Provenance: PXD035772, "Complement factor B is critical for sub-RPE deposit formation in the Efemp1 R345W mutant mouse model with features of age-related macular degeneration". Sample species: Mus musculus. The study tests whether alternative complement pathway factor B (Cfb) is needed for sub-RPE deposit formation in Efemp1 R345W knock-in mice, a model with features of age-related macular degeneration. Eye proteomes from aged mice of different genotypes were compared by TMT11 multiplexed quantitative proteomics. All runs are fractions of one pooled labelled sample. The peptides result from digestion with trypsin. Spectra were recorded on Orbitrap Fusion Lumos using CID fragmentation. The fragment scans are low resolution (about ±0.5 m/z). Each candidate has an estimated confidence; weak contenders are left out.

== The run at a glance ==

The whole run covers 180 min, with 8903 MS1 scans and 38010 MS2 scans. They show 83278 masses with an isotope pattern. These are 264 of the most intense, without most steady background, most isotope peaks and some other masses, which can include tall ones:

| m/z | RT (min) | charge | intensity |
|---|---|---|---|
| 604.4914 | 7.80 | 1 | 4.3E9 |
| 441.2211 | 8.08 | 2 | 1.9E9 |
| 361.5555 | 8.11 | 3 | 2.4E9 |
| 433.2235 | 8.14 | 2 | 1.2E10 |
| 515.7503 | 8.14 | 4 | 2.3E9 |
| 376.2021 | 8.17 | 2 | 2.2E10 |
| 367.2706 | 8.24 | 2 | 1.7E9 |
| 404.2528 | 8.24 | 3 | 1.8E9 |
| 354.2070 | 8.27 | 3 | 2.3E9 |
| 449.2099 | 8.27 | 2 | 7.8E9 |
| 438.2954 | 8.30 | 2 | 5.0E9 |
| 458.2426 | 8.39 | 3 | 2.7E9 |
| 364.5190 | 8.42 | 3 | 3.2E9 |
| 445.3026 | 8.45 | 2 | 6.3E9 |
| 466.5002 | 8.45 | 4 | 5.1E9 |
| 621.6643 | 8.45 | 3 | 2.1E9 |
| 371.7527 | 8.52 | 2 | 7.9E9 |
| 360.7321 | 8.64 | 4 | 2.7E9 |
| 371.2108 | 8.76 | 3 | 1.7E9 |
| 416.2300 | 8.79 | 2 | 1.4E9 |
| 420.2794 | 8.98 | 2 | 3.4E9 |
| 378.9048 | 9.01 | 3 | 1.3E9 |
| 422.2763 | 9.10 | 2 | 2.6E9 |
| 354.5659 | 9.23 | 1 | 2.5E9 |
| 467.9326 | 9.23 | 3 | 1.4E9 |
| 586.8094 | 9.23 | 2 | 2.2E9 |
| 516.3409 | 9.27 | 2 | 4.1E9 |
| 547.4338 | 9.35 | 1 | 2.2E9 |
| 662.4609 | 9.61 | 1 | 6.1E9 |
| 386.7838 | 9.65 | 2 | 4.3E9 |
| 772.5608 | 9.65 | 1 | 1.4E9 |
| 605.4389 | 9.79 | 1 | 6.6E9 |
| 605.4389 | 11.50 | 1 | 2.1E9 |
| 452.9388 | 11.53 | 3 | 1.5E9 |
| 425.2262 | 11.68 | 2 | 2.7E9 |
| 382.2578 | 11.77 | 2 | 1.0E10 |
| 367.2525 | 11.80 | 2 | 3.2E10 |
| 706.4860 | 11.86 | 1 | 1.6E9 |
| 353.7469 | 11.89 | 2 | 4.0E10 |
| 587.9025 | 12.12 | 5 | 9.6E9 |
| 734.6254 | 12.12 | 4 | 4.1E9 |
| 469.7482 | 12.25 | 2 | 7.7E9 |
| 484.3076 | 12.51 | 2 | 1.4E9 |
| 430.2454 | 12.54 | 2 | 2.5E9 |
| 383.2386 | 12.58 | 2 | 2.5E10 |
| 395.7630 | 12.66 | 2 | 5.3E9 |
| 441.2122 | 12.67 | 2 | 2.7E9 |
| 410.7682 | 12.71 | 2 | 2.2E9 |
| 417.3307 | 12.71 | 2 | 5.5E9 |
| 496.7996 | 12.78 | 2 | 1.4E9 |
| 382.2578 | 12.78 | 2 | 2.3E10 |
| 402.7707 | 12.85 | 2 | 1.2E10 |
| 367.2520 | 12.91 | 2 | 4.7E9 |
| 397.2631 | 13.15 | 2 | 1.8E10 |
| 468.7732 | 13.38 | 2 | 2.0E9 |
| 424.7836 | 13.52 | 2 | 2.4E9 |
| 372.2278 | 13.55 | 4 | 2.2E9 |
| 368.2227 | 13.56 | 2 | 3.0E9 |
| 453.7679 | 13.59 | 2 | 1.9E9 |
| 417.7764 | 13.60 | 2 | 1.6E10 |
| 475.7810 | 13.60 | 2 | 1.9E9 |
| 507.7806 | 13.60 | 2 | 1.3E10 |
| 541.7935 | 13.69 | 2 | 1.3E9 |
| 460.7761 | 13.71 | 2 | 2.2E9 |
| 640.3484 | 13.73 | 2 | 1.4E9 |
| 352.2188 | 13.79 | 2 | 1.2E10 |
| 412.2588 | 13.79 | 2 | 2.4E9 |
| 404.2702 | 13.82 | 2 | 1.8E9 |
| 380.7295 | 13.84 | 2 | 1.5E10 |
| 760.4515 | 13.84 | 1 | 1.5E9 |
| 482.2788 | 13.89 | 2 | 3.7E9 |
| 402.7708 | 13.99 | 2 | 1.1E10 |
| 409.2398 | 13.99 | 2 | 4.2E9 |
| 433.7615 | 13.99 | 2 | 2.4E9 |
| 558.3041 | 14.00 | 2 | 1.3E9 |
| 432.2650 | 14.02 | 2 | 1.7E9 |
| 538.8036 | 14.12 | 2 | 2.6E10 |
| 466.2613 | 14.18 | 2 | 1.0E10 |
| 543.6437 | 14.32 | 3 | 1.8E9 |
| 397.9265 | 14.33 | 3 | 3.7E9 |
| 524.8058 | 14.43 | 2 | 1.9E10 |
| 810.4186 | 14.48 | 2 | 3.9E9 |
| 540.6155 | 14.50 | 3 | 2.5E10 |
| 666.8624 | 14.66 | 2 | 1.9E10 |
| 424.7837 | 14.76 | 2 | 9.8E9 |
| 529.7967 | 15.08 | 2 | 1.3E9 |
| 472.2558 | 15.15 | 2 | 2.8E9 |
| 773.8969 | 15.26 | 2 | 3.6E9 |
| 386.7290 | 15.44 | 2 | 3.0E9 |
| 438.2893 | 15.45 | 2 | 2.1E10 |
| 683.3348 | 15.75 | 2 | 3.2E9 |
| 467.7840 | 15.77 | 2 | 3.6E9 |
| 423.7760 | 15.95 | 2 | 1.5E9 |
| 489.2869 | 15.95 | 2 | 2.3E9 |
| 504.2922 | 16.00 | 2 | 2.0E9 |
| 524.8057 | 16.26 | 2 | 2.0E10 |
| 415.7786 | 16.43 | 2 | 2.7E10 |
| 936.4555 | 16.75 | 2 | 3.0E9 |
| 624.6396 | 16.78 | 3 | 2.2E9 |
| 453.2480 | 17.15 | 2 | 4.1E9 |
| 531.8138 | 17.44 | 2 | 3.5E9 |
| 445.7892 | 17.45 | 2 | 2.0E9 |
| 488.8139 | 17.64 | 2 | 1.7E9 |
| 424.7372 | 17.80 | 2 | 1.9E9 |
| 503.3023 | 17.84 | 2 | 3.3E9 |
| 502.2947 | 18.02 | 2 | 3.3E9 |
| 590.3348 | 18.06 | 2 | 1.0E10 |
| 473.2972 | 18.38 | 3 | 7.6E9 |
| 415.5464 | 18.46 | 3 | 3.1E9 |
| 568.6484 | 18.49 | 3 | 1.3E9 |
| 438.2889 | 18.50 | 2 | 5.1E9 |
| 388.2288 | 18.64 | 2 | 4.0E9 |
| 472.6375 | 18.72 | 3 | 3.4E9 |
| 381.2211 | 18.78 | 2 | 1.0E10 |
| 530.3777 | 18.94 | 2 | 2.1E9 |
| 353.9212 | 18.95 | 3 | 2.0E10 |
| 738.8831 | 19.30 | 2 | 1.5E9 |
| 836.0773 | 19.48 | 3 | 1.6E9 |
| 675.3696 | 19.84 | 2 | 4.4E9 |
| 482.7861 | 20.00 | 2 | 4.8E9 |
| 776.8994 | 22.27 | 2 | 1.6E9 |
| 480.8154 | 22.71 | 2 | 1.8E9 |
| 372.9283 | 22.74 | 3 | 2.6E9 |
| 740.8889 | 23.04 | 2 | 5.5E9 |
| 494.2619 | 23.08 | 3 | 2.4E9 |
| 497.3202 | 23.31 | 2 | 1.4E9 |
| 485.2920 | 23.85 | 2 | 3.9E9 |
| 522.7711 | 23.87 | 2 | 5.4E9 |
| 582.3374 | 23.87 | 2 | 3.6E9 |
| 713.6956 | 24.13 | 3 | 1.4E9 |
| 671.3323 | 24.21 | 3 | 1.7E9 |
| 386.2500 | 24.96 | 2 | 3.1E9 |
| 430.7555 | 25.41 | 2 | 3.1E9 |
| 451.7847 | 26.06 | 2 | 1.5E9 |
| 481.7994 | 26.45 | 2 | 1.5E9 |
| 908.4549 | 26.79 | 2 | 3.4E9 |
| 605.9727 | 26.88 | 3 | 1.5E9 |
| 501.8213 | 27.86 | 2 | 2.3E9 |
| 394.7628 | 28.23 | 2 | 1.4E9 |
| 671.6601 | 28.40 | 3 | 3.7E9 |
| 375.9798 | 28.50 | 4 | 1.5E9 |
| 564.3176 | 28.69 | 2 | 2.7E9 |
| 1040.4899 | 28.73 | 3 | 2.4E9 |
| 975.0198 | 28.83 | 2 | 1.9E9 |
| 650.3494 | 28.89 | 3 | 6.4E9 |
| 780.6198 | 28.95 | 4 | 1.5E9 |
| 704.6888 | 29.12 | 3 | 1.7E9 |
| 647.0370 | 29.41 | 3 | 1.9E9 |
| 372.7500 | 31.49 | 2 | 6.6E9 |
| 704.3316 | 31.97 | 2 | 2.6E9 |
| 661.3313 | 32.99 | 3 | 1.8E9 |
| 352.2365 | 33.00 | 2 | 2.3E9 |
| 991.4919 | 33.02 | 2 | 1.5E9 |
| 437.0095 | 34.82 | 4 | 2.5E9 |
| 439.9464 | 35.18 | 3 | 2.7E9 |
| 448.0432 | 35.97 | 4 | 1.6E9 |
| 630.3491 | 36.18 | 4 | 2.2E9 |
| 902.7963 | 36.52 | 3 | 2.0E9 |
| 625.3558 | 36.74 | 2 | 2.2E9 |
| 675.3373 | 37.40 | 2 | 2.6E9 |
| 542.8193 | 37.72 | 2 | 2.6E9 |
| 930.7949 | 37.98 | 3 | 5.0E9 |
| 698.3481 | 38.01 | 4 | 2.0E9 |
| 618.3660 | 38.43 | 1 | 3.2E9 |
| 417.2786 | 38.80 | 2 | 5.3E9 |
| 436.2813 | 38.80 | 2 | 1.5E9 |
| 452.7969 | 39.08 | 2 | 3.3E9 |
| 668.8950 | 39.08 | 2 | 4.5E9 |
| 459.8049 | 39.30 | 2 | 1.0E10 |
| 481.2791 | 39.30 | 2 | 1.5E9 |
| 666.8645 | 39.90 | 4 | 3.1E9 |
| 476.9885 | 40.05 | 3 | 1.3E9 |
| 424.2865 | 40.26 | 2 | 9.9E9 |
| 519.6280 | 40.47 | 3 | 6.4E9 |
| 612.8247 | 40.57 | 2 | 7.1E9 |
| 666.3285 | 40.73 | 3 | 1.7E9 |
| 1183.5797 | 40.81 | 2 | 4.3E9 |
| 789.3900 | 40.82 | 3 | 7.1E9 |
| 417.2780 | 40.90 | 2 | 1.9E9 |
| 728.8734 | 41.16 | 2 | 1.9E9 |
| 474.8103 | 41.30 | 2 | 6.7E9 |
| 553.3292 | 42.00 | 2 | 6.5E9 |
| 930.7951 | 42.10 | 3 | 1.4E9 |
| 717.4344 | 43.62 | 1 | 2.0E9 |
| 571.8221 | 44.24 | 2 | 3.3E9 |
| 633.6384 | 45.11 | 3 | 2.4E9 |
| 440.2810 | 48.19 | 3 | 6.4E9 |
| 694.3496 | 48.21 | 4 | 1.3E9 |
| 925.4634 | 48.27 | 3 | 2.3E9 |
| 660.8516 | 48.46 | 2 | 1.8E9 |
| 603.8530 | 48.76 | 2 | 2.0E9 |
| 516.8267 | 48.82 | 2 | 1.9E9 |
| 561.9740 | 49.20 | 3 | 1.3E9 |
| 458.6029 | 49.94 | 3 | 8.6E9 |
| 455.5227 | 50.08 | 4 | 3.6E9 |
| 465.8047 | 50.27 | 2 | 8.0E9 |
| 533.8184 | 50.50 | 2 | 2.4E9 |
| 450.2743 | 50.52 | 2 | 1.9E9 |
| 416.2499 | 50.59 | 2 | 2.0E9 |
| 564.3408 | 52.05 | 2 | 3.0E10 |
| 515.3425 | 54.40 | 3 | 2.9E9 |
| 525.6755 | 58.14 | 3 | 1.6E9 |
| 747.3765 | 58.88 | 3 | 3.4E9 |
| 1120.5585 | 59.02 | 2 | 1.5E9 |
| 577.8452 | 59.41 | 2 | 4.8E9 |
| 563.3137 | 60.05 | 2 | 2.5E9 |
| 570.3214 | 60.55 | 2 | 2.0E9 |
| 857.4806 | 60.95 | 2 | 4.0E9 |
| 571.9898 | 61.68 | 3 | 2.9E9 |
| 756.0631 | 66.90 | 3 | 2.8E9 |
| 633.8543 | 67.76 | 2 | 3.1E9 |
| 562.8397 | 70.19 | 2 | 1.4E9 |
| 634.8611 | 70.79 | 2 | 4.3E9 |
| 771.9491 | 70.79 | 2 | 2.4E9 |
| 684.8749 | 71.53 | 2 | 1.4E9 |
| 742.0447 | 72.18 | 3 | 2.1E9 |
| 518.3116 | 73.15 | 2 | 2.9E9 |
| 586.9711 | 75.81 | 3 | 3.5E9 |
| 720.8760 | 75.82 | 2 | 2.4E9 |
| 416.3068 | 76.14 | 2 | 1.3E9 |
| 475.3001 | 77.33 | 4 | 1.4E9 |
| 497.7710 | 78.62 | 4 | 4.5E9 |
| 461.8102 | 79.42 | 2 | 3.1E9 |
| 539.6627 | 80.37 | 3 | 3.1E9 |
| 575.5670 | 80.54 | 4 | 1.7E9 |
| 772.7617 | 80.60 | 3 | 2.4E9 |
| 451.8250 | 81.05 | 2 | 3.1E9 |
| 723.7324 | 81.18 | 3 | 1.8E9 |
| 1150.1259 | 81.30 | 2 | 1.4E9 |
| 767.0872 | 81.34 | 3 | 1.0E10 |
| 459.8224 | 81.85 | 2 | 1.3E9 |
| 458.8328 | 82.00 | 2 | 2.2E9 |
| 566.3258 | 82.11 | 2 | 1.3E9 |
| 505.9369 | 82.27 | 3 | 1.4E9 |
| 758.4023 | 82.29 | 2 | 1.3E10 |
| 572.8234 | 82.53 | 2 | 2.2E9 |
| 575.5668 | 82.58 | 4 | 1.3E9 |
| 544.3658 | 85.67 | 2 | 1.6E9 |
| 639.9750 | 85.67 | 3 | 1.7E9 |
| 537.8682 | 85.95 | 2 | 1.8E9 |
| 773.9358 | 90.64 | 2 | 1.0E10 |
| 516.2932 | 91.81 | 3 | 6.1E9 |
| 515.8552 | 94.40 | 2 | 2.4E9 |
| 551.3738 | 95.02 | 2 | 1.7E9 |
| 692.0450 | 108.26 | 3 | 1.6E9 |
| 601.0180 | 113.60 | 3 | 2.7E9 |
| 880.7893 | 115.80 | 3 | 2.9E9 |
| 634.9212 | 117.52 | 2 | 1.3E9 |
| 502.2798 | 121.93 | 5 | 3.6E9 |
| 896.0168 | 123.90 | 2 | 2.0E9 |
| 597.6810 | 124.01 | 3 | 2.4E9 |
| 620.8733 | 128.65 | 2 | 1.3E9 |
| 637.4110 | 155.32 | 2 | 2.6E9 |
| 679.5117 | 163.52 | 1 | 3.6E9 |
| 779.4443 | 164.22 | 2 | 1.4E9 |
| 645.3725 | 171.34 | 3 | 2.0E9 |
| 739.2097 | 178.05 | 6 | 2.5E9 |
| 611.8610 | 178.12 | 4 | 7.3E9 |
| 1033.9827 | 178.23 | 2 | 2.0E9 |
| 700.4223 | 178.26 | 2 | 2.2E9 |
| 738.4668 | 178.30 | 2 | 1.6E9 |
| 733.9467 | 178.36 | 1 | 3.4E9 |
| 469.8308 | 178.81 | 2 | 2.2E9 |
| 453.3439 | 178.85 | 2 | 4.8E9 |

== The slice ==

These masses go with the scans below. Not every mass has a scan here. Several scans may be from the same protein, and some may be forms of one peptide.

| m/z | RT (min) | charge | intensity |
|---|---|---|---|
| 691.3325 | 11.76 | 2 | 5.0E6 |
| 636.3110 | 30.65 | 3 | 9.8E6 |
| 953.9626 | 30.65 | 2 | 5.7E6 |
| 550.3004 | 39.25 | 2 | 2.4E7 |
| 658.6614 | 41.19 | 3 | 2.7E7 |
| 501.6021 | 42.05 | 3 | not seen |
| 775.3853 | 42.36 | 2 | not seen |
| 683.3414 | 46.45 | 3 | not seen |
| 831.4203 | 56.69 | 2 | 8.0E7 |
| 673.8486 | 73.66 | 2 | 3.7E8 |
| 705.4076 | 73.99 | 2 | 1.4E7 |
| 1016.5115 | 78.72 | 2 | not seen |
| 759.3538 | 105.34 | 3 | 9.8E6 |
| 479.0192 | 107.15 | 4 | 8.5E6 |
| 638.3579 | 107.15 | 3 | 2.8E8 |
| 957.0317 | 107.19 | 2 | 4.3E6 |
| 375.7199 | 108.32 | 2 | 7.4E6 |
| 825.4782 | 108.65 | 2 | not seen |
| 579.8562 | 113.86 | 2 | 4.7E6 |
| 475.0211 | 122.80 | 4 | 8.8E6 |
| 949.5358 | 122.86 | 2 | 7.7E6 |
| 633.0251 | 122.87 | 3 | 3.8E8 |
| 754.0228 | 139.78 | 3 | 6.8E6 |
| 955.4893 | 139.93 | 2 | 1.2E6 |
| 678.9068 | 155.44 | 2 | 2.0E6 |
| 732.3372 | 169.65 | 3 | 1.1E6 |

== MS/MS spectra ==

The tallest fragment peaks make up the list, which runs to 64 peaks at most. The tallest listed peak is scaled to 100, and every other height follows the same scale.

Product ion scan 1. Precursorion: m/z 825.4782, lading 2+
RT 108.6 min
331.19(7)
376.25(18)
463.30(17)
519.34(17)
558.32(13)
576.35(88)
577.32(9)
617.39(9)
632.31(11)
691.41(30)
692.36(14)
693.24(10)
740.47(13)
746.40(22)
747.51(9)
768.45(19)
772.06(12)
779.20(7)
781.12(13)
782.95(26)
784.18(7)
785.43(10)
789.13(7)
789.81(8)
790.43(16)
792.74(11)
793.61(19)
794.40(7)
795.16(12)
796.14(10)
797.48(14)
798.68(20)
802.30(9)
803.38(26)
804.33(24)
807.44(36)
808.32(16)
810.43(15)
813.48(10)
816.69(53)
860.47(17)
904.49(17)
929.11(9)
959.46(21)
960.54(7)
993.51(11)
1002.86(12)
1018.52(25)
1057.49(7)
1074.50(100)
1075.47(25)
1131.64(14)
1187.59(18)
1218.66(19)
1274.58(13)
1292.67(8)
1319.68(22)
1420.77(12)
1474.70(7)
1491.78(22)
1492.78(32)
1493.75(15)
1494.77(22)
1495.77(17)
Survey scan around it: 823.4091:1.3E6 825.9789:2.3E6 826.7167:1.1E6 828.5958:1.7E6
Ions assigned: 376.25 y1 +K(+229.16), 463.30 y2 +S, 576.35 y3 +L, 691.41 y4 +D, 790.43 y5 +V, 904.49 y6 +N, 1018.52 y7 +N, 1131.64 y8 +L, 1218.66 y9 +S, 1319.68 y10 +T, 331.19 b1 +(+229.16)-T, 519.34 b3 +TS, 632.31 b4 +L, 746.40 b5 +N, 860.47 b6 +N, 959.46 b7 +V, 1074.50 b8 +D, 1187.59 b9 +L, 1274.58 b10 +S, 558.32 y3-H2O, 1057.49 b8-NH3, 816.69 prec-H2O^2, 577.32 y3 iso1, 692.36 y4 iso1, 747.51 b5 iso1, 960.54 b7 iso1, 1075.47 b8 iso1
Possible identities:
1. (+229.16)-TTSLNNVDLSK(+229.16) (prob. 99%)
Source protein: Uncharacterized protein (Pdzph1, Q8BGR1)

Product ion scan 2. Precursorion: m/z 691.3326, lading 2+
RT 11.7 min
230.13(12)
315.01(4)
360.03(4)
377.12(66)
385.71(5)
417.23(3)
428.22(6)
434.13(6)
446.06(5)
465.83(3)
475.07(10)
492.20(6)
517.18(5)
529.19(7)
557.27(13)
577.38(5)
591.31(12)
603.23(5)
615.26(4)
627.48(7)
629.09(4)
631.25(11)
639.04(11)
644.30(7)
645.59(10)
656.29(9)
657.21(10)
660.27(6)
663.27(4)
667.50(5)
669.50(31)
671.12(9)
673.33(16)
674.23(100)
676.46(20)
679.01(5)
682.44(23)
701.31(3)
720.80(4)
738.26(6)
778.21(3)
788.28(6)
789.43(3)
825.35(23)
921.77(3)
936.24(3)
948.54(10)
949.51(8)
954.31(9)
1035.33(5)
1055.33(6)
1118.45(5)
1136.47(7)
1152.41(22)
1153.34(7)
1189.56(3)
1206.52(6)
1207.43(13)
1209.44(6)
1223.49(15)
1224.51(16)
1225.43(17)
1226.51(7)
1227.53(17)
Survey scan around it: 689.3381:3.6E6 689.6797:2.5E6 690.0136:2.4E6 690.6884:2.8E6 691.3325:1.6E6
Ions assigned: 434.13 y4, 738.26 y7 +GSC(+57.02), 825.35 y8 +S, 954.31 y9 +E, 1055.33 y10 +T, 428.22 b2 +(+229.16)-PT, 557.27 b3 +E, 644.30 b4 +S, 701.31 b5 +G, 788.28 b6 +S, 1035.33 b8 +C(+57.02)S, 1136.47 b9 +T, 1207.43 b10 +A, 417.23 y4-NH3, 663.27 y6-H2O, 1118.45 b9-H2O, 1189.56 b10-H2O, 529.19 a3, 673.33 a5, 682.44 prec-H2O^2, 789.43 b6 iso1
Possible identities:
1. (+229.16)-PTESGSC(+57.02)STAR (prob. 99%)
Source protein: WD repeat-containing protein 37 (Wdr37, Q8CBE3)

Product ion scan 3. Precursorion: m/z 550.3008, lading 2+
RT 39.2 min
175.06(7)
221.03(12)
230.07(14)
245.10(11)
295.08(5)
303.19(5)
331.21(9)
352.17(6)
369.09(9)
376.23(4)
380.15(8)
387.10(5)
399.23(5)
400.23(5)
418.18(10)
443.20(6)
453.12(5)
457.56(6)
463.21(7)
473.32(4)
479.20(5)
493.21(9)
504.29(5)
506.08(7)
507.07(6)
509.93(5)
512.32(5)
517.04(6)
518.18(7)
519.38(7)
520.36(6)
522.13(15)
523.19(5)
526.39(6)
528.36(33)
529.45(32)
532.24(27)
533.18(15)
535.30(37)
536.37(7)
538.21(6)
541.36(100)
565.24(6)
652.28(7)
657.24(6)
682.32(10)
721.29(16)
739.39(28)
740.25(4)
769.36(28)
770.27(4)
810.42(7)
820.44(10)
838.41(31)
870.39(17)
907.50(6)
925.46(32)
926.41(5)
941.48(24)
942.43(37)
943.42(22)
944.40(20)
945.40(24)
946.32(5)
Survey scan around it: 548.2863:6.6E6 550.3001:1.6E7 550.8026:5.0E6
Ions assigned: 175.06 y1 +R, 535.30 y5, 682.32 y6 +F, 769.36 y7 +S, 331.21 b1 +(+229.16)-T, 418.18 b2 +S, 565.24 b3 +F, 652.28 b4 +S, 739.39 b5 +S, 838.41 b6 +V, 925.46 b7 +S, 245.10 y2-NH3, 518.18 y5-NH3, 400.23 b2-H2O, 721.29 b5-H2O, 820.44 b6-H2O, 907.50 b7-H2O, 303.19 a1, 810.42 a6, 541.36 prec-H2O^2, 536.37 y5 iso1, 740.25 b5 iso1, 770.27 y7 iso1, 926.41 b7 iso1
Possible identities:
1. (+229.16)-TSFSSVSR (prob. 99%)
Source protein: Keratin, type II cytoskeletal 5 (Krt5, Q922U2) (or a close relative)

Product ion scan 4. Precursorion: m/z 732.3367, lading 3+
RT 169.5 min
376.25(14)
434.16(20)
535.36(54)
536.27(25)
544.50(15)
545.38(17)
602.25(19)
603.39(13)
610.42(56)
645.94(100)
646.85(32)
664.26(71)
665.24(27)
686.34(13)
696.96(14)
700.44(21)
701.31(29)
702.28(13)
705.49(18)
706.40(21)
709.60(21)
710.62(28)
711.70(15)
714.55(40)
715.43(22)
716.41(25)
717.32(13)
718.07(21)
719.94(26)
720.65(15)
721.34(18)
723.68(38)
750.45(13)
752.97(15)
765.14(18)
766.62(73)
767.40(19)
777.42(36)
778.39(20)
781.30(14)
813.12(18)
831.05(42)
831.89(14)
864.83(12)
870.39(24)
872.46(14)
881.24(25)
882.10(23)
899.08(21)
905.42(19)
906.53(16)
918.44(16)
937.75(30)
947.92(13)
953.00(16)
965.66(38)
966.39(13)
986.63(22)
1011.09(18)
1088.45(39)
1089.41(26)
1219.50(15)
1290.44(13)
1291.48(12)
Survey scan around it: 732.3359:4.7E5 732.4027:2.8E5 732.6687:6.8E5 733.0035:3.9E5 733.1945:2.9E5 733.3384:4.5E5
Ions assigned: 434.16 y3 +C(+57.02)VR, 535.36 y4 +T, 664.26 y5 +E, 777.42 y6 +L, 905.42 y7 +Q, 872.46 b5, 1088.45 b7 +TD, 1219.50 b8 +M, 610.42 b8^2, 1290.44 b9 +A, 645.94 b9^2, 766.62 b11^2 +QL, 831.05 b12^2 +E, 1011.09 b15^2 +TC(+57.02)V, 536.27 y4 iso1, 665.24 y5 iso1, 778.39 y6 iso1, 1089.41 b7 iso1, 1291.48 b9 iso1
Possible identities:
1. (+229.16)-PWDDETDMAQLETC(+57.02)VR (prob. 99%)
Source protein: Elongation factor 1-delta (Eef1d, P57776)

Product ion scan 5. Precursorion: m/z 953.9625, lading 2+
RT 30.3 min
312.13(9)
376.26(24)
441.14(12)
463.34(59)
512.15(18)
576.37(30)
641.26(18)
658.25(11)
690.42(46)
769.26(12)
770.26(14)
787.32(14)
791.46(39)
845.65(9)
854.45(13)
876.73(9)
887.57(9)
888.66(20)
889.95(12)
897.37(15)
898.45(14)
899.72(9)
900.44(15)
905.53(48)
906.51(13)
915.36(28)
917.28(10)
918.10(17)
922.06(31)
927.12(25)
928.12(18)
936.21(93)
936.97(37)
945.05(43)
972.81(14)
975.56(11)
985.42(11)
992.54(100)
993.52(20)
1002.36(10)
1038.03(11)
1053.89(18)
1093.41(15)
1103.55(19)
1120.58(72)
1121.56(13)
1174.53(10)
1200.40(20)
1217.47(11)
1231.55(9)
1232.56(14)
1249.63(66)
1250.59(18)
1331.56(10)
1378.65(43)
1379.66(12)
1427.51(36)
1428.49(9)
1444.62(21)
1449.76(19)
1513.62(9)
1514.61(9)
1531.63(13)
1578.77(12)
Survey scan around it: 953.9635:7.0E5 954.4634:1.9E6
Ions assigned: 376.26 y1 +K(+229.16), 463.34 y2 +S, 576.37 y3 +L, 690.42 y4 +N, 791.46 y5 +T, 905.53 y6 +N, 992.54 y7 +S, 1120.58 y8 +Q, 1249.63 y9 +E, 1378.65 y10 +E, 1449.76 y11 +A, 1578.77 y12 +E, 854.45 y13^2 +E, 889.95 y14^2 +A, 658.25 b6, 787.32 b7 +E, 915.36 b8 +Q, 1002.36 b9 +S, 1217.47 b11 +NT, 1331.56 b12 +N, 1444.62 b13 +L, 1531.63 b14 +S, 887.57 y6-H2O, 975.56 y7-NH3, 1103.55 y8-NH3, 312.13 b3-NH3, 441.14 b4-NH3, 512.15 b5-NH3, 641.26 b6-NH3, 769.26 b7-H2O, 770.26 b7-NH3, 897.37 b8-H2O, 985.42 b9-NH3, 1200.40 b11-NH3, 1513.62 b14-H2O, 1514.61 b14-NH3, 945.05 prec-H2O^2, 906.51 y6 iso1, 993.52 y7 iso1, 1121.56 y8 iso1, 1250.59 y9 iso1, 1379.66 y10 iso1
Possible identities:
1. QAEEAEEQSNTNLSK(+229.16) (prob. 99%)
Source protein: Myosin-2 (Myh2, G3UW82)

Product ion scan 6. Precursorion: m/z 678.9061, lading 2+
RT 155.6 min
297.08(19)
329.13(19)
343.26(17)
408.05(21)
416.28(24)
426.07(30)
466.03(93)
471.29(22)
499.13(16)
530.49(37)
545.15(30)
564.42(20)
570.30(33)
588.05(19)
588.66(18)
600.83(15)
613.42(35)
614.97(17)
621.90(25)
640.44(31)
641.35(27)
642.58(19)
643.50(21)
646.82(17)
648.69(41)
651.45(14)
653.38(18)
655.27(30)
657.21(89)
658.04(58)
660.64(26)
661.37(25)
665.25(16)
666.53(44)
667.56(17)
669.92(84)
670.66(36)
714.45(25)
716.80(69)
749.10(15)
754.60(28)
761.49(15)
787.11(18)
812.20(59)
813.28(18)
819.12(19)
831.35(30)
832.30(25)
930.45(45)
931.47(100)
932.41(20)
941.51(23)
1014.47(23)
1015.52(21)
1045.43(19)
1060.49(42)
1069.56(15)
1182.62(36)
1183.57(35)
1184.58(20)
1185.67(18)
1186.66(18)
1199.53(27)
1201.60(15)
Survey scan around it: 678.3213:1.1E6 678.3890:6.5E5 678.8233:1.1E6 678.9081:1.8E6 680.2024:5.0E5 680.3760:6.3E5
Ions assigned: 416.28 y3 +QLR, 545.15 y4 +E, 1014.47 y8, 343.26 b1 +(+229.16)-I, 471.29 b2 +Q, 570.30 b3 +V, 941.51 b6 +LEE, 1069.56 b7 +Q, 1182.62 b8 +L, 665.25 b4-H2O, 669.92 prec-H2O^2, 670.66 prec-NH3^2
Possible identities:
1. (+229.16)-IQVLEEQLR (prob. 75%)
2. something else (prob. 25%)
Source protein: Pleckstrin homology like domain, family B, member 3 (Phldb3, E9QAF4), if the peptide is right

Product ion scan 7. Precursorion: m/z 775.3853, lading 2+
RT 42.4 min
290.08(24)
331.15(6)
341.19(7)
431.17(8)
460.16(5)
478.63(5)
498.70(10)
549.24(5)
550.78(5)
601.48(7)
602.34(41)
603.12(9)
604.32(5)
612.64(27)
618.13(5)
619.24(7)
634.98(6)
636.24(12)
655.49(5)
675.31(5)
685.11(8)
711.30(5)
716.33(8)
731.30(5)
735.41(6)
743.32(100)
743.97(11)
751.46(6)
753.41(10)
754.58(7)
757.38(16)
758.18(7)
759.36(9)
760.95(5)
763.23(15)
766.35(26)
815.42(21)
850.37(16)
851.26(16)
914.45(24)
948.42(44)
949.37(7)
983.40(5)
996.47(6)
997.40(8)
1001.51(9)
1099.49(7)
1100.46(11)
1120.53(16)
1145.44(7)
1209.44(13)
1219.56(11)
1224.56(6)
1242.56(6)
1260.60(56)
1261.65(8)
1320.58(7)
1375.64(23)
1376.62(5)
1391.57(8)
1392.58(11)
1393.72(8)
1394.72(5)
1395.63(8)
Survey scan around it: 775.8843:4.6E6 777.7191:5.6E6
Ions assigned: 290.08 y2 +DR, 549.24 y5 +GSD, 636.24 y6 +S, 735.41 y7 +V, 948.42 y9 +NV, 1120.53 y11 +GD, 1219.56 y12 +V, 331.15 b1 +(+229.16)-T, 602.34 b4 +VGD, 716.33 b5 +N, 815.42 b6 +V, 914.45 b7 +V, 1001.51 b8 +S, 1145.44 b10 +GS, 1260.60 b11 +D, 1375.64 b12 +D, 618.13 y6-H2O, 619.24 y6-NH3, 1242.56 b11-H2O, 766.35 prec-H2O^2, 949.37 y9 iso1, 1261.65 b11 iso1, 1376.62 b12 iso1
Possible identities:
1. (+229.16)-TVGDNVVSGSDDR (prob. 99%)
Source protein: WD repeat-containing protein 37 (Wdr37, Q8CBE3)

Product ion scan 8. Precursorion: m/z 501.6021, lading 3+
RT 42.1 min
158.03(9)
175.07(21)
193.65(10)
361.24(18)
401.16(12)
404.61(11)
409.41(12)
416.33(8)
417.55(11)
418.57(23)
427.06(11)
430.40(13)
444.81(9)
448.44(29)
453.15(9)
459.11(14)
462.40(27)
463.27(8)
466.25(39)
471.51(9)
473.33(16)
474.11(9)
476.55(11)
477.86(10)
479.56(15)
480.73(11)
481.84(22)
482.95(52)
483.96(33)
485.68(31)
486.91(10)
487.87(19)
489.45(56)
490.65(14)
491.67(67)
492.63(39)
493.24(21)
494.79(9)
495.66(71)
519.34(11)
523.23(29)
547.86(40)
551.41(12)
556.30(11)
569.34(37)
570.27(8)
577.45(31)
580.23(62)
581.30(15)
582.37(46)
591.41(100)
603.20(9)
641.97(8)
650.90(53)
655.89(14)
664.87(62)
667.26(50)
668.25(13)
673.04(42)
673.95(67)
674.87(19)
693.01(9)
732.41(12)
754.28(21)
Ions assigned: 175.07 y1 +R, 466.25 y4 +GSF, 523.23 y5 +G, 580.23 y6 +G, 667.26 y7 +S, 754.28 y8 +S, 459.11 y9^2 +Y, 193.65 b1^2 +(+229.16)-R, 462.40 b6^2, 519.34 b8^2 +GG, 547.86 b9^2 +G, 591.41 b10^2 +S, 664.87 b11^2 +F, 732.41 b4-NH3, 495.66 prec-H2O^3, 581.30 y6 iso1, 668.25 y7 iso1
Possible identities:
1. (+229.16)-RISYSSGGGSFR (prob. 99%)
Source protein: Keratin, type II cytoskeletal 5 (Krt5, Q922U2) (or a close relative)

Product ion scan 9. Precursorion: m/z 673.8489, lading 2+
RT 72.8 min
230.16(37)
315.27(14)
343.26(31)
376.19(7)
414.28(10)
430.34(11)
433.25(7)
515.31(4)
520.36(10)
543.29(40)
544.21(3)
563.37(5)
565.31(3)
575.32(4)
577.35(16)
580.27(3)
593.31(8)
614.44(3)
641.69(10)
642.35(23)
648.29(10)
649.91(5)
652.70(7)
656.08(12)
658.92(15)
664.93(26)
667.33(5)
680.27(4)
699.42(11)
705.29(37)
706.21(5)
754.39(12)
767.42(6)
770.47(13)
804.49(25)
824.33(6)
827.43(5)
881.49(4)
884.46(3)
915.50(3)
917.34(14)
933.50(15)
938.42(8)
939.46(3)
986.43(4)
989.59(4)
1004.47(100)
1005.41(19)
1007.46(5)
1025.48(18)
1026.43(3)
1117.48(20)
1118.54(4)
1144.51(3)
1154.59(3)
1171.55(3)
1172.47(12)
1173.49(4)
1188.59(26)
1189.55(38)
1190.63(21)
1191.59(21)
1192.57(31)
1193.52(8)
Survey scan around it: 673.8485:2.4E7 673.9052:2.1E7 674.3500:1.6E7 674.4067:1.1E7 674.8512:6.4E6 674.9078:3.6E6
Relative to scan 8, the neutral mass is about 156.10 Da lighter. The peaks in common include that scan's y6, y7 and y8.
Ions assigned: 580.27 y6, 667.33 y7 +S, 754.39 y8 +S, 917.34 y9 +Y, 1004.47 y10 +S, 343.26 b1 +(+229.16)-I, 430.34 b2 +S, 593.31 b3 +Y, 680.27 b4 +S, 767.42 b5 +S, 824.33 b6 +G, 881.49 b7 +G, 938.42 b8 +G, 1025.48 b9 +S, 1172.47 b10 +F, 986.43 y10-H2O, 575.32 b3-H2O, 1007.46 b9-H2O, 1154.59 b10-H2O, 315.27 a1, 565.31 a3, 664.93 prec-H2O^2, 939.46 b8 iso1, 1005.41 y10 iso1, 1026.43 b9 iso1, 1173.49 b10 iso1
Possible identities:
1. (+229.16)-ISYSSGGGSFR (prob. 99%)
Source protein: Keratin, type II cytoskeletal 5 (Krt5, Q922U2) (or a close relative)

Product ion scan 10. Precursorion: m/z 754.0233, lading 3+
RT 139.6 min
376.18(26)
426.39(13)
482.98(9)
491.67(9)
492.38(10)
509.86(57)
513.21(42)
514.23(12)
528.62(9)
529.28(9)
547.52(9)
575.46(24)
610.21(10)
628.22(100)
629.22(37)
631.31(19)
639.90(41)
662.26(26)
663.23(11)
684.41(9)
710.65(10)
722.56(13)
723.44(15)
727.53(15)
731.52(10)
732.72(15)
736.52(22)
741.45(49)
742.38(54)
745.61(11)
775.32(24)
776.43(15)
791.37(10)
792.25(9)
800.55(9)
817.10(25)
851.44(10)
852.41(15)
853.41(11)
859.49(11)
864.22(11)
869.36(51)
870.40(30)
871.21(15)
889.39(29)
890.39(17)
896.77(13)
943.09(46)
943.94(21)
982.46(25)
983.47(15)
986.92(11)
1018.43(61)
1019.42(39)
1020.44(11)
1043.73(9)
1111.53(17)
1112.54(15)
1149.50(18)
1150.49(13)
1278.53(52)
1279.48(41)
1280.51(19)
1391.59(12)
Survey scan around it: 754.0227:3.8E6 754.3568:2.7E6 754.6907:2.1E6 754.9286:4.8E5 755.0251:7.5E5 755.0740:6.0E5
Ions assigned: 376.18 y3 +SNR, 513.21 y4 +H, 628.22 y5 +N(+0.98), 741.45 y6 +L, 869.36 y7 +Q, 982.46 y8 +I, 491.67 y8^2, 1111.53 y9 +E, 662.26 b4, 775.32 b5 +L, 889.39 b6 +N, 1018.43 b7 +E, 509.86 b7^2, 1149.50 b8 +M, 575.46 b8^2, 1278.53 b9 +E, 639.90 b9^2, 1391.59 b10 +I, 817.10 b12^2 +QL, 943.09 b14^2 +N(+0.98)H, 986.92 b15^2 +S, 1043.73 b16^2 +N, 610.21 y5-H2O, 529.28 b3-H2O, 514.23 y4 iso1, 629.22 y5 iso1, 663.23 b4 iso1, 776.43 b5 iso1, 870.40 y7 iso1, 890.39 b6 iso1, 983.47 y8 iso1, 1019.42 b7 iso1, 1112.54 y9 iso1, 1150.49 b8 iso1, 1279.48 b9 iso1
Possible identities:
1. (+229.16)-MEGDLNEMEIQLN(+0.98)HSNR (prob. 95%)
Source protein: Myosin-2 (Myh2, G3UW82) (or a close relative)

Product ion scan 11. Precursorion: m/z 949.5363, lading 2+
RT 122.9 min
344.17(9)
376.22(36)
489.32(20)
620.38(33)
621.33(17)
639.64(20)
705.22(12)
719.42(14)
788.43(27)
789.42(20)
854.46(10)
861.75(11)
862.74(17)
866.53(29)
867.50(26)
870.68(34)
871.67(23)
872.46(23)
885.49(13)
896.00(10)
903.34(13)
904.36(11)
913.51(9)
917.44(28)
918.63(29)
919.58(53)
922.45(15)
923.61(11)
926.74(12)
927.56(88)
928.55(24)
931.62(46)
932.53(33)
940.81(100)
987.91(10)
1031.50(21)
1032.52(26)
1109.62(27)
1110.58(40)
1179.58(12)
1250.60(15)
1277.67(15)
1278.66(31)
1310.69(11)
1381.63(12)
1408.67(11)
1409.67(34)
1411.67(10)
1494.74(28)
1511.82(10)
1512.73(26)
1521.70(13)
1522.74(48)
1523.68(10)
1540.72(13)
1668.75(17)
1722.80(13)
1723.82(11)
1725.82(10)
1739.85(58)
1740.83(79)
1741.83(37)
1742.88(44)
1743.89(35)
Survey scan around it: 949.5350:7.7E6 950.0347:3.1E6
Ions assigned: 376.22 y1 +K(+229.16), 489.32 y2 +L, 620.38 y3 +M, 719.42 y4 +V, 866.53 y5 +F, 1110.58 y7 +N(+0.98)E, 1310.69 y9 +AE, 1411.67 y10 +T, 1512.73 y11 +T, 788.43 b5, 903.34 b6 +N(+0.98), 1032.52 b7 +E, 1179.58 b8 +F, 1278.66 b9 +V, 1409.67 b10 +M, 1522.74 b11 +L, 885.49 b6-H2O, 1250.60 a9, 1381.63 a10, 1494.74 y11-H2O or a11, 940.81 prec-H2O^2, 621.33 y3 iso1, 1523.68 b11 iso1
Possible identities:
1. (+229.16)-RTTAEN(+0.98)EFVMLK(+229.16) (prob. 60%)
2. (+229.16)-RTTAENEFVMLK(+229.16) at M+1 (prob. 30%)
Either deamidation, or the instrument picked a heavier isotope.
Source protein: Keratin, type II cytoskeletal 5 (Krt5, Q922U2) (or a close relative)

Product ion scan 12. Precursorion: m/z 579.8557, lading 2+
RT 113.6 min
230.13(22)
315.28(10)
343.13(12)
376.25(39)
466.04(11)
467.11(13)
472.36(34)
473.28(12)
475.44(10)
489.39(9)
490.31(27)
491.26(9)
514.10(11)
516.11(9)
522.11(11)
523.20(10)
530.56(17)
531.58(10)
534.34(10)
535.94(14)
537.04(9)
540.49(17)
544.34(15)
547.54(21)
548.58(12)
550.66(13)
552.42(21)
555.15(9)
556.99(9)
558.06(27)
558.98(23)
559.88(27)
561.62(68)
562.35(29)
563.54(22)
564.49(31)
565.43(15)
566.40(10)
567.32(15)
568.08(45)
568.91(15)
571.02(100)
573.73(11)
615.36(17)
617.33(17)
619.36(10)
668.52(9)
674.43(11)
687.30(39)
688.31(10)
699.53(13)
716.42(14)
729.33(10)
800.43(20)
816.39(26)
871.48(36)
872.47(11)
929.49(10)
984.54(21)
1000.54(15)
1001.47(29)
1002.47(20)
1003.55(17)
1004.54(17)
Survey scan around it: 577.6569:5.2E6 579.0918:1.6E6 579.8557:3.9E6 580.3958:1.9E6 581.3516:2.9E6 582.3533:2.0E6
Ions assigned: 472.36 y4, 729.33 y6 +QE, 816.39 y7 +S, 343.13 b1 +(+229.16)-L, 687.30 b4 +SQE, 800.43 b5 +L, 871.48 b6 +A, 984.54 b7 +L, 315.28 a1, 571.02 prec-H2O^2, 473.28 y4 iso1, 688.31 b4 iso1, 872.47 b6 iso1
Possible identities:
1. (+229.16)-LSQELALR (prob. 99%)
Source protein: Uncharacterized protein (Pdzph1, Q8BGR1)

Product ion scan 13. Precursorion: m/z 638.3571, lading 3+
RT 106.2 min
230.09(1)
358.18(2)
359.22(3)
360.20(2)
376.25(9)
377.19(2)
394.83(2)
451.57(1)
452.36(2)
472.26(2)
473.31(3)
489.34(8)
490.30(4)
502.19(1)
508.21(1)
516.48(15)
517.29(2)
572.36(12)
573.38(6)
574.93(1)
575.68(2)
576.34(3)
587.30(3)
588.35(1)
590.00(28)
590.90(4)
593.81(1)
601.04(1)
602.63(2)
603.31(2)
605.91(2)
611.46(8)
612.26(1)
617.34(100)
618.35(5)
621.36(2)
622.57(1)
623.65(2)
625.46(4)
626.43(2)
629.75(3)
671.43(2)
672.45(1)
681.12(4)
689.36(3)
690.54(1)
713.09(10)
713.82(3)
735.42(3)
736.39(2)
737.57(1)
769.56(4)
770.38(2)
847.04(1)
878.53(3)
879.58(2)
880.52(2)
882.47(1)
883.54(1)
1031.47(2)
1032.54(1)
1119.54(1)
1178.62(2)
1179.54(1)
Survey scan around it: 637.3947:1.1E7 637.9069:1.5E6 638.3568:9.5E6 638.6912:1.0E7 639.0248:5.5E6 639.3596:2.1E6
Ions assigned: 376.25 y1 +K(+229.16), 489.34 y2 +L, 735.42 y4 +VM(+15.99), 713.82 y10^2, 394.83 b5^2, 1031.47 b7 +NE, 516.48 b7^2, 590.00 b8^2 +F, 713.09 b10^2 +VM(+15.99), 769.56 b11^2 +L, 359.22 y1-NH3, 472.26 y2-NH3, 377.19 y1 iso1, 736.39 y4 iso1, 1032.54 b7 iso1
Possible identities:
1. (+229.16)-RTTAENEFVM(+15.99)LK(+229.16) (prob. 99%)
Source protein: Keratin, type II cytoskeletal 5 (Krt5, Q922U2) (or a close relative)

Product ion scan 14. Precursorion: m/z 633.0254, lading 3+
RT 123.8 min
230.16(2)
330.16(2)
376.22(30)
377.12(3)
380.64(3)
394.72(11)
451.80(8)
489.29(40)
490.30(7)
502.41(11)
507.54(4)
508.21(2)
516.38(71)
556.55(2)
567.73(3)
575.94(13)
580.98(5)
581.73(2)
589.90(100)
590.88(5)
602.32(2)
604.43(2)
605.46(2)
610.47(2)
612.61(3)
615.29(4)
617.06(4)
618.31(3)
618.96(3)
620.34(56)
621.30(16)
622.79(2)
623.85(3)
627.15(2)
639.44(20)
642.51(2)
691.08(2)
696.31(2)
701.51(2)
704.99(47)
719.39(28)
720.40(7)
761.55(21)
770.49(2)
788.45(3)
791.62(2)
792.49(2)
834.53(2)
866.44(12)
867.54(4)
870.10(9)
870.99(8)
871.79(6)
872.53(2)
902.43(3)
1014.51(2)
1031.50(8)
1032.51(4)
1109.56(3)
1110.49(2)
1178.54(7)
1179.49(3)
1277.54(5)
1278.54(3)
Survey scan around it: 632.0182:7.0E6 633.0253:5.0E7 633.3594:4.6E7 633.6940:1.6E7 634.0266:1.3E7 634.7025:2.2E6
Compared with scan 13, the neutral mass is about 16.00 Da lighter. The peaks in common include that scan's b5^2, b7, b7^2, b8^2, y1 and y2. Moved by the same mass, divided by the ion's charge: scan 13's b10^2 to 704.99, b11^2 to 761.55, y4 to 719.39.
Ions assigned: 376.22 y1 +K(+229.16), 489.29 y2 +L, 620.34 y3 +M, 719.39 y4 +V, 866.44 y5 +F, 1109.56 y7 +NE, 788.45 b5, 394.72 b5^2, 902.43 b6 +N, 451.80 b6^2, 1031.50 b7 +E, 516.38 b7^2, 1178.54 b8 +F, 589.90 b8^2, 1277.54 b9 +V, 639.44 b9^2, 704.99 b10^2 +M, 761.55 b11^2 +L, 602.32 y3-H2O, 377.12 y1 iso1, 490.30 y2 iso1, 621.30 y3 iso1, 720.40 y4 iso1, 867.54 y5 iso1, 1032.51 b7 iso1, 1110.49 y7 iso1, 1179.49 b8 iso1, 1278.54 b9 iso1
Possible identities:
1. (+229.16)-RTTAENEFVMLK(+229.16) (prob. 99%)
Source protein: Keratin, type II cytoskeletal 5 (Krt5, Q922U2) (or a close relative)

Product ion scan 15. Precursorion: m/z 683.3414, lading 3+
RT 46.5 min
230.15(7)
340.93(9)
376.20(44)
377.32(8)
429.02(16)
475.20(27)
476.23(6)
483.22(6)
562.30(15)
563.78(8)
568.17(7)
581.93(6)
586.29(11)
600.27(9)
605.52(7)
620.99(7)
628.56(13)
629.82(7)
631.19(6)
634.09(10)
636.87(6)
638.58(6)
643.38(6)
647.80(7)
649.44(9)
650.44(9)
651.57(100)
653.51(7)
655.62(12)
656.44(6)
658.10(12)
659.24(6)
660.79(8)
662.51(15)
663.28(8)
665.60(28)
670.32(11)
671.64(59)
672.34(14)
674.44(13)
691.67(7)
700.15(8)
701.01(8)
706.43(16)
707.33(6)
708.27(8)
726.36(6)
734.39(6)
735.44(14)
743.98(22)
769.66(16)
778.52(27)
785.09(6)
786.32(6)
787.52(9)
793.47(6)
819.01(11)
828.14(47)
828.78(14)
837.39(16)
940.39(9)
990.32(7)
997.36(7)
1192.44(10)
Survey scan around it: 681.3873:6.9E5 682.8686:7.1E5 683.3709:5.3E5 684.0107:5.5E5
Ions assigned: 376.20 y1 +K(+229.16), 475.20 y2 +V, 562.30 y3 +S, 649.44 y4 +S, 706.43 y5 +G, 940.39 b7, 997.36 b8 +G, 600.27 b11^2 +SGG, 743.98 b15^2, 787.52 b16^2 +S, 778.52 b16-H2O^2, 828.14 b17-H2O^2, 628.56 y12^2 or b12^2, 671.64 y13^2 or b13^2, 377.32 y1 iso1, 476.23 y2 iso1, 707.33 y5 iso1
Possible identities:
1. (+229.16)-SQGGM(+15.99)SFGSGGGSGSSVK(+229.16) (prob. 99%)
Source protein: Keratin, type II cytoskeletal 5 (Krt5, Q922U2) (or a close relative)

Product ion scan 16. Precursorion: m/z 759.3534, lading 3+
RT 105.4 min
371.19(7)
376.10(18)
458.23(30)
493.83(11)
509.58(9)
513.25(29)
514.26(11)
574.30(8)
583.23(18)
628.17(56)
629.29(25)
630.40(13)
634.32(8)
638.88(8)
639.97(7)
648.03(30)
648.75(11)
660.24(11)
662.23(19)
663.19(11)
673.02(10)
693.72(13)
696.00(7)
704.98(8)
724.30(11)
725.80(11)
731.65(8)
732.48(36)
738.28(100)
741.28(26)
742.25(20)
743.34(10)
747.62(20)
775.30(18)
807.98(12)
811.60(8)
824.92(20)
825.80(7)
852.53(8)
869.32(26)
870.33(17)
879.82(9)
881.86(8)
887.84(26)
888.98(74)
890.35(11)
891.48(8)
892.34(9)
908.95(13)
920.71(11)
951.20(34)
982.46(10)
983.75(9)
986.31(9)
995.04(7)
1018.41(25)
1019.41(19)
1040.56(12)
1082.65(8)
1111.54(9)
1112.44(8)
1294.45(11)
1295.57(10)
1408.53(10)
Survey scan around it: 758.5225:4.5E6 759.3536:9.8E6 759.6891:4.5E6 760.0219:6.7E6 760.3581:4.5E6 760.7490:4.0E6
Relative to scan 10, the neutral mass is about 15.99 Da heavier. Recurring here: that scan's b7, y3, y4, y5, y6, y7, y8 and y9. Moved by the same mass, divided by the ion's charge: that scan's b8^2 to 583.23, b9 to 1294.45, b9^2 to 648.03, b12^2 to 824.92, b14^2 to 951.20.
Ions assigned: 376.10 y3 +SNR, 513.25 y4 +H, 628.17 y5 +N(+0.98), 741.28 y6 +L, 869.32 y7 +Q, 982.46 y8 +I, 1111.54 y9 +E, 807.98 y13^2, 662.23 b4, 775.30 b5 +L, 1018.41 b7 +NE, 583.23 b8^2 +M(+15.99), 1294.45 b9 +E, 648.03 b9^2, 824.92 b12^2 +IQL, 951.20 b14^2 +N(+0.98)H, 724.30 y6-NH3, 574.30 b8-H2O^2, 638.88 b9-H2O^2, 514.26 y4 iso1, 629.29 y5 iso1, 870.33 y7 iso1, 1019.41 b7 iso1, 1295.57 b9 iso1
Possible identities:
1. (+229.16)-MEGDLNEM(+15.99)EIQLN(+0.98)HSNR (prob. 75%)
2. (+229.16)-MEGDLNEM(+15.99)EIQLNHSN(+0.98)R (prob. 15%)
The peaks do not settle the modification site.
Source protein: Myosin-2 (Myh2, G3UW82) (or a close relative)

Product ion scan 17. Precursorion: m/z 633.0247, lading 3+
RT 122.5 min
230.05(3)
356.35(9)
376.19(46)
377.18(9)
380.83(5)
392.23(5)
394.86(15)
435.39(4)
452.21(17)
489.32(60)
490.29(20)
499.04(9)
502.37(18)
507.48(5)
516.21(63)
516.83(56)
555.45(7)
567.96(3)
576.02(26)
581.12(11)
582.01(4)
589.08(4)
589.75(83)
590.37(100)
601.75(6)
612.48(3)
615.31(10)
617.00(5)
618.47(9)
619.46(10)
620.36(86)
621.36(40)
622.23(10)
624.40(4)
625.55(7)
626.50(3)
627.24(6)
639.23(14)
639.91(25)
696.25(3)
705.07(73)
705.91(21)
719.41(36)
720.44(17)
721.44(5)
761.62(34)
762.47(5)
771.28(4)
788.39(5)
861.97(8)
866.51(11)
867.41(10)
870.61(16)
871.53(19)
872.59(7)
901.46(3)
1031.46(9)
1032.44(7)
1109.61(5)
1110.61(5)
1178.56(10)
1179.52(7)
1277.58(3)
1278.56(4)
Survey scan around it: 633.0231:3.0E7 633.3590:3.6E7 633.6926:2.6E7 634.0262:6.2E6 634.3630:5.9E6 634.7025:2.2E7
Same precursor as scan 14. Recurring here: scan 14's b10^2, b11^2, y1, y2, y3, y4, y5 and y7.
Ions assigned: 376.19 y1 +K(+229.16), 489.32 y2 +L, 620.36 y3 +M, 719.41 y4 +V, 866.51 y5 +F, 1109.61 y7 +NE, 555.45 y7^2, 788.39 b5, 394.86 b5^2, 452.21 b6^2 +N, 1031.46 b7 +E, 516.21 b7^2, 1178.56 b8 +F, 589.75 b8^2, 1277.58 b9 +V, 639.23 b9^2, 705.07 b10^2 +M, 761.62 b11^2 +L, 377.18 y1 iso1, 490.29 y2 iso1, 621.36 y3 iso1, 720.44 y4 iso1, 1032.44 b7 iso1, 1179.52 b8 iso1
Possible identities:
1. (+229.16)-RTTAENEFVMLK(+229.16) (prob. 99%)
Source protein: Keratin, type II cytoskeletal 5 (Krt5, Q922U2) (or a close relative)

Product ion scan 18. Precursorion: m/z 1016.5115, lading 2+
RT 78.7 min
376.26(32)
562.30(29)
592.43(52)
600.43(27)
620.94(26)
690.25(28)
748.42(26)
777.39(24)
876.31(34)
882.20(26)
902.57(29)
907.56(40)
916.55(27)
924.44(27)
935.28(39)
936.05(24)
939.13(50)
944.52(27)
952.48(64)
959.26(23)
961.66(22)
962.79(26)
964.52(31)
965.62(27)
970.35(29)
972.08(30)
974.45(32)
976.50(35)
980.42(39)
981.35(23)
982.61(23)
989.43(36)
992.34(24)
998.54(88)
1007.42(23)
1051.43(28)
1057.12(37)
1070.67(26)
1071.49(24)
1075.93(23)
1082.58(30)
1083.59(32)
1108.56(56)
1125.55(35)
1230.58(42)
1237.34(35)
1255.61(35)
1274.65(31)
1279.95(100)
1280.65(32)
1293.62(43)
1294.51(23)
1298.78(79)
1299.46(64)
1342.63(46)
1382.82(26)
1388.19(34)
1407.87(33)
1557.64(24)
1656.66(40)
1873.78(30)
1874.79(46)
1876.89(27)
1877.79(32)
Against scan 15, the neutral mass is about 15.99 Da lighter. The peaks in common include that scan's y1 and y3. Moved by the same mass: scan 15's b7 to 924.44.
Ions assigned: 376.26 y1 +K(+229.16), 562.30 y3 +SV, 907.56 y8, 964.52 y9 +G, 1108.56 y11 +GS, 1255.61 y12 +F, 1342.63 y13 +S, 690.25 b5, 777.39 b6 +S, 924.44 b7 +F, 1125.55 b10 +GSG, 1557.64 b16, 1656.66 b17 +V, 1051.43 b9-NH3 or y10, 1007.42 prec-H2O^2
Possible identities:
1. (+229.16)-SQGGMSFGSGGGSGSSVK(+229.16) (prob. 99%)
Source protein: Keratin, type II cytoskeletal 5 (Krt5, Q922U2) (or a close relative)

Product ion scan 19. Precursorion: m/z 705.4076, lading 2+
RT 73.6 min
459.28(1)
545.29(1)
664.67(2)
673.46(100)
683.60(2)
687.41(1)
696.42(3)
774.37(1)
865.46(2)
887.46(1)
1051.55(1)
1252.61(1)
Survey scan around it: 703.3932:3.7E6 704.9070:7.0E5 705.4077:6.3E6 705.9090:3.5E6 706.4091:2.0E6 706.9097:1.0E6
Ions assigned: 545.29 b3 +(+229.16)-ESV, 774.37 b5 +TQ, 887.46 b6 +I, 696.42 prec-H2O^2
Possible identities:
1. (+229.16)-ESVTQIM(+15.99)K(+229.16) (prob. 90%)
Source protein: Sphingosine-1-phosphate lyase 1 (Sgpl1, Q8R0X7)

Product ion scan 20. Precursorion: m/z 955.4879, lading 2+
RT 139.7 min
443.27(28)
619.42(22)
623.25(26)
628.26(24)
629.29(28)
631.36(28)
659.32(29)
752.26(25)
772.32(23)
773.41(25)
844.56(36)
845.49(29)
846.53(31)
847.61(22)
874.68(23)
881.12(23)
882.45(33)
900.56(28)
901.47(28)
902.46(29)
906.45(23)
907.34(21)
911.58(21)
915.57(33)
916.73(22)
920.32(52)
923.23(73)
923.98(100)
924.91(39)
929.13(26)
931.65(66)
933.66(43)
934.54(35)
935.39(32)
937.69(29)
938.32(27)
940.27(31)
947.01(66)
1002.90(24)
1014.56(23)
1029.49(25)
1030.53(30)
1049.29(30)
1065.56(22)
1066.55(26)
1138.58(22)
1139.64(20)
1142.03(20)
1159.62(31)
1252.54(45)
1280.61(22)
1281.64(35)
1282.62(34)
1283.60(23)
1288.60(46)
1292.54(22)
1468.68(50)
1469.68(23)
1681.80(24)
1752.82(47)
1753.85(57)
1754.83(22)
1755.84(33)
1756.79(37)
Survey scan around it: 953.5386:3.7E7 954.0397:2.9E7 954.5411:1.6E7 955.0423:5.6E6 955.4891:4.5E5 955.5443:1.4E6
Ions assigned: 623.25 y5, 752.26 y6 +E, 1138.58 y9 +QEE, 443.27 b3 +(+229.16)-GGV, 659.32 b5 +SE, 772.32 b6 +L, 900.56 b7 +Q, 1029.49 b8 +E, 882.45 b7-H2O, 631.36 a5
Possible identities:
1. (+229.16)-GGVSELQEEESFTLR (prob. 90%)
Source protein: LLGL scribble cell polarity complex component 2 (Llgl2, Q3TJ91)

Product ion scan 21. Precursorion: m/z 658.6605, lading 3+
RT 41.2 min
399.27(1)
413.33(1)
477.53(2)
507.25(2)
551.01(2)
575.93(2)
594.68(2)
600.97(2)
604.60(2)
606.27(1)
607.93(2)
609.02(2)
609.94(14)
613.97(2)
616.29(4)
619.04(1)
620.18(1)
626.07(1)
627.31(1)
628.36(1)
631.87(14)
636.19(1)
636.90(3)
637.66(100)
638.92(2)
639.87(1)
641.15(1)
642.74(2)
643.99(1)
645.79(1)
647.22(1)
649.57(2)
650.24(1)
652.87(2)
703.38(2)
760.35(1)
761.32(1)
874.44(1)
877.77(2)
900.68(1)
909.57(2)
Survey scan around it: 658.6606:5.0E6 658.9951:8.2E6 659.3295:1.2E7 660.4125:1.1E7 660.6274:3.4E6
Ions assigned: 703.38 y7, 607.93 b7^2
Possible identities:
1. (+229.16)-RFYEQM(+15.99)NGPVTSGSR (prob. 90%)
Source protein: Elongation factor 1-delta (Eef1d, P57776)

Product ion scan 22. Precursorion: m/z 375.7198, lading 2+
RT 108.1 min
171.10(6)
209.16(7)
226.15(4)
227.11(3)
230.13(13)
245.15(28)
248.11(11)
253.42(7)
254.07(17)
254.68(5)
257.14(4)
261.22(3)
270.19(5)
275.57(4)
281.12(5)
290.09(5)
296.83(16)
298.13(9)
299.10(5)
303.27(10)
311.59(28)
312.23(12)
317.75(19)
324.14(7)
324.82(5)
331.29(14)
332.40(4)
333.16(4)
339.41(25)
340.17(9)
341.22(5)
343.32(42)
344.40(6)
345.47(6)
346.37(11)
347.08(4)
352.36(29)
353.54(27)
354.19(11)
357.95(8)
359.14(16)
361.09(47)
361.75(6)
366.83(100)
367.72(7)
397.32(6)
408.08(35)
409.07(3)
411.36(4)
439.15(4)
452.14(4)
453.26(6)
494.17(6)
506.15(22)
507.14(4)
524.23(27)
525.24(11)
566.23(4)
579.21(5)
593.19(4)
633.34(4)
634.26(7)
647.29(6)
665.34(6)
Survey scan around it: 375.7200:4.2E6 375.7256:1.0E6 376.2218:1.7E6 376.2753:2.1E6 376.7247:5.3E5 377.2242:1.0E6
Ions assigned: no assignments
Possible identities: no reliable match

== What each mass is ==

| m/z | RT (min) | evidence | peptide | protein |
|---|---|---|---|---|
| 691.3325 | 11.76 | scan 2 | (+229.16)-PTESGSC(+57.02)STAR | Wdr37 |
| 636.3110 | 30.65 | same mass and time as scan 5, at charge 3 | QAEEAEEQSNTNLSK(+229.16) | Myh2 |
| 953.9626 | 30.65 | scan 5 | QAEEAEEQSNTNLSK(+229.16) | Myh2 |
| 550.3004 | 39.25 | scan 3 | (+229.16)-TSFSSVSR | Krt5 (or a close relative) |
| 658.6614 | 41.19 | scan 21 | (+229.16)-RFYEQM(+15.99)NGPVTSGSR | Eef1d |
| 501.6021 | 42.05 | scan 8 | (+229.16)-RISYSSGGGSFR | Krt5 (or a close relative) |
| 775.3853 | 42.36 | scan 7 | (+229.16)-TVGDNVVSGSDDR | Wdr37 |
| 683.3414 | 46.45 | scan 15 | (+229.16)-SQGGM(+15.99)SFGSGGGSGSSVK(+229.16) | Krt5 (or a close relative) |
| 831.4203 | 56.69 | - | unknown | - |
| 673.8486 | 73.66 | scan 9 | (+229.16)-ISYSSGGGSFR | Krt5 (or a close relative) |
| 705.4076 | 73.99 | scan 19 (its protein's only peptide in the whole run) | (+229.16)-ESVTQIM(+15.99)K(+229.16) | Sgpl1 (rests on one peptide) |
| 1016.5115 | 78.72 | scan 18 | (+229.16)-SQGGMSFGSGGGSGSSVK(+229.16) | Krt5 (or a close relative) |
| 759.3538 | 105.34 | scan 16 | (+229.16)-MEGDLNEM(+15.99)EIQLN(+0.98)HSNR (site uncertain) | Myh2 (or a close relative) |
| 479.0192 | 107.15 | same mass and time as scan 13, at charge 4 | (+229.16)-RTTAENEFVM(+15.99)LK(+229.16) | Krt5 (or a close relative) |
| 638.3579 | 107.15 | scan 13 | (+229.16)-RTTAENEFVM(+15.99)LK(+229.16) | Krt5 (or a close relative) |
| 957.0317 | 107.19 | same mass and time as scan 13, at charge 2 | (+229.16)-RTTAENEFVM(+15.99)LK(+229.16) | Krt5 (or a close relative) |
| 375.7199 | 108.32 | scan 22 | unknown | - |
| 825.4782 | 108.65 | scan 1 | (+229.16)-TTSLNNVDLSK(+229.16) | Pdzph1 |
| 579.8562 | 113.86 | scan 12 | (+229.16)-LSQELALR | Pdzph1 |
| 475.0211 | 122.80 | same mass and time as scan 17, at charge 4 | (+229.16)-RTTAENEFVMLK(+229.16) | Krt5 (or a close relative) |
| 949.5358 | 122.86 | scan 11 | (+229.16)-RTTAEN(+0.98)EFVMLK(+229.16) (uncertain) | Krt5 (or a close relative) |
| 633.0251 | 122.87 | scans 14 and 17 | (+229.16)-RTTAENEFVMLK(+229.16) | Krt5 (or a close relative) |
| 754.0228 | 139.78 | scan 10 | (+229.16)-MEGDLNEMEIQLN(+0.98)HSNR | Myh2 (or a close relative) |
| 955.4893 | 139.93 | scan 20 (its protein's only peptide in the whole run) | (+229.16)-GGVSELQEEESFTLR | Llgl2 (rests on one peptide) |
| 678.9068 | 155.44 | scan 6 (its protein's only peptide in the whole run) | (+229.16)-IQVLEEQLR (uncertain) | Phldb3, if the peptide is right (rests on one peptide) |
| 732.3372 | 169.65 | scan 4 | (+229.16)-PWDDETDMAQLETC(+57.02)VR | Eef1d |

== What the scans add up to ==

- Scans 1 and 12: 2 peptides of Uncharacterized protein (Pdzph1, Q8BGR1). These scans cover residues 380-390 and 792-799 of its 1238 residues.
- Scans 2 and 7: 2 peptides of WD repeat-containing protein 37 (Wdr37, Q8CBE3). These scans cover residues 2-12 and 378-390 of its 496 residues.
- Scans 3, 8, 9, 11, 13, 14, 15, 17 and 18: 5 peptides of Keratin, type II cytoskeletal 5 (Krt5, Q922U2). These scans cover residues 30-37, 70-81, 259-270 and 549-566 of its 580 residues.
- Scans 4 and 21: 2 peptides of Elongation factor 1-delta (Eef1d, P57776). These scans cover residues 24-38 and 204-219 of its 281 residues.
- Scans 5, 10 and 16: 2 peptides of Myosin-2 (Myh2, G3UW82). These scans cover residues 1625-1641 and 1888-1902 of its 1942 residues. 1 of the peptides could also come from a close relative.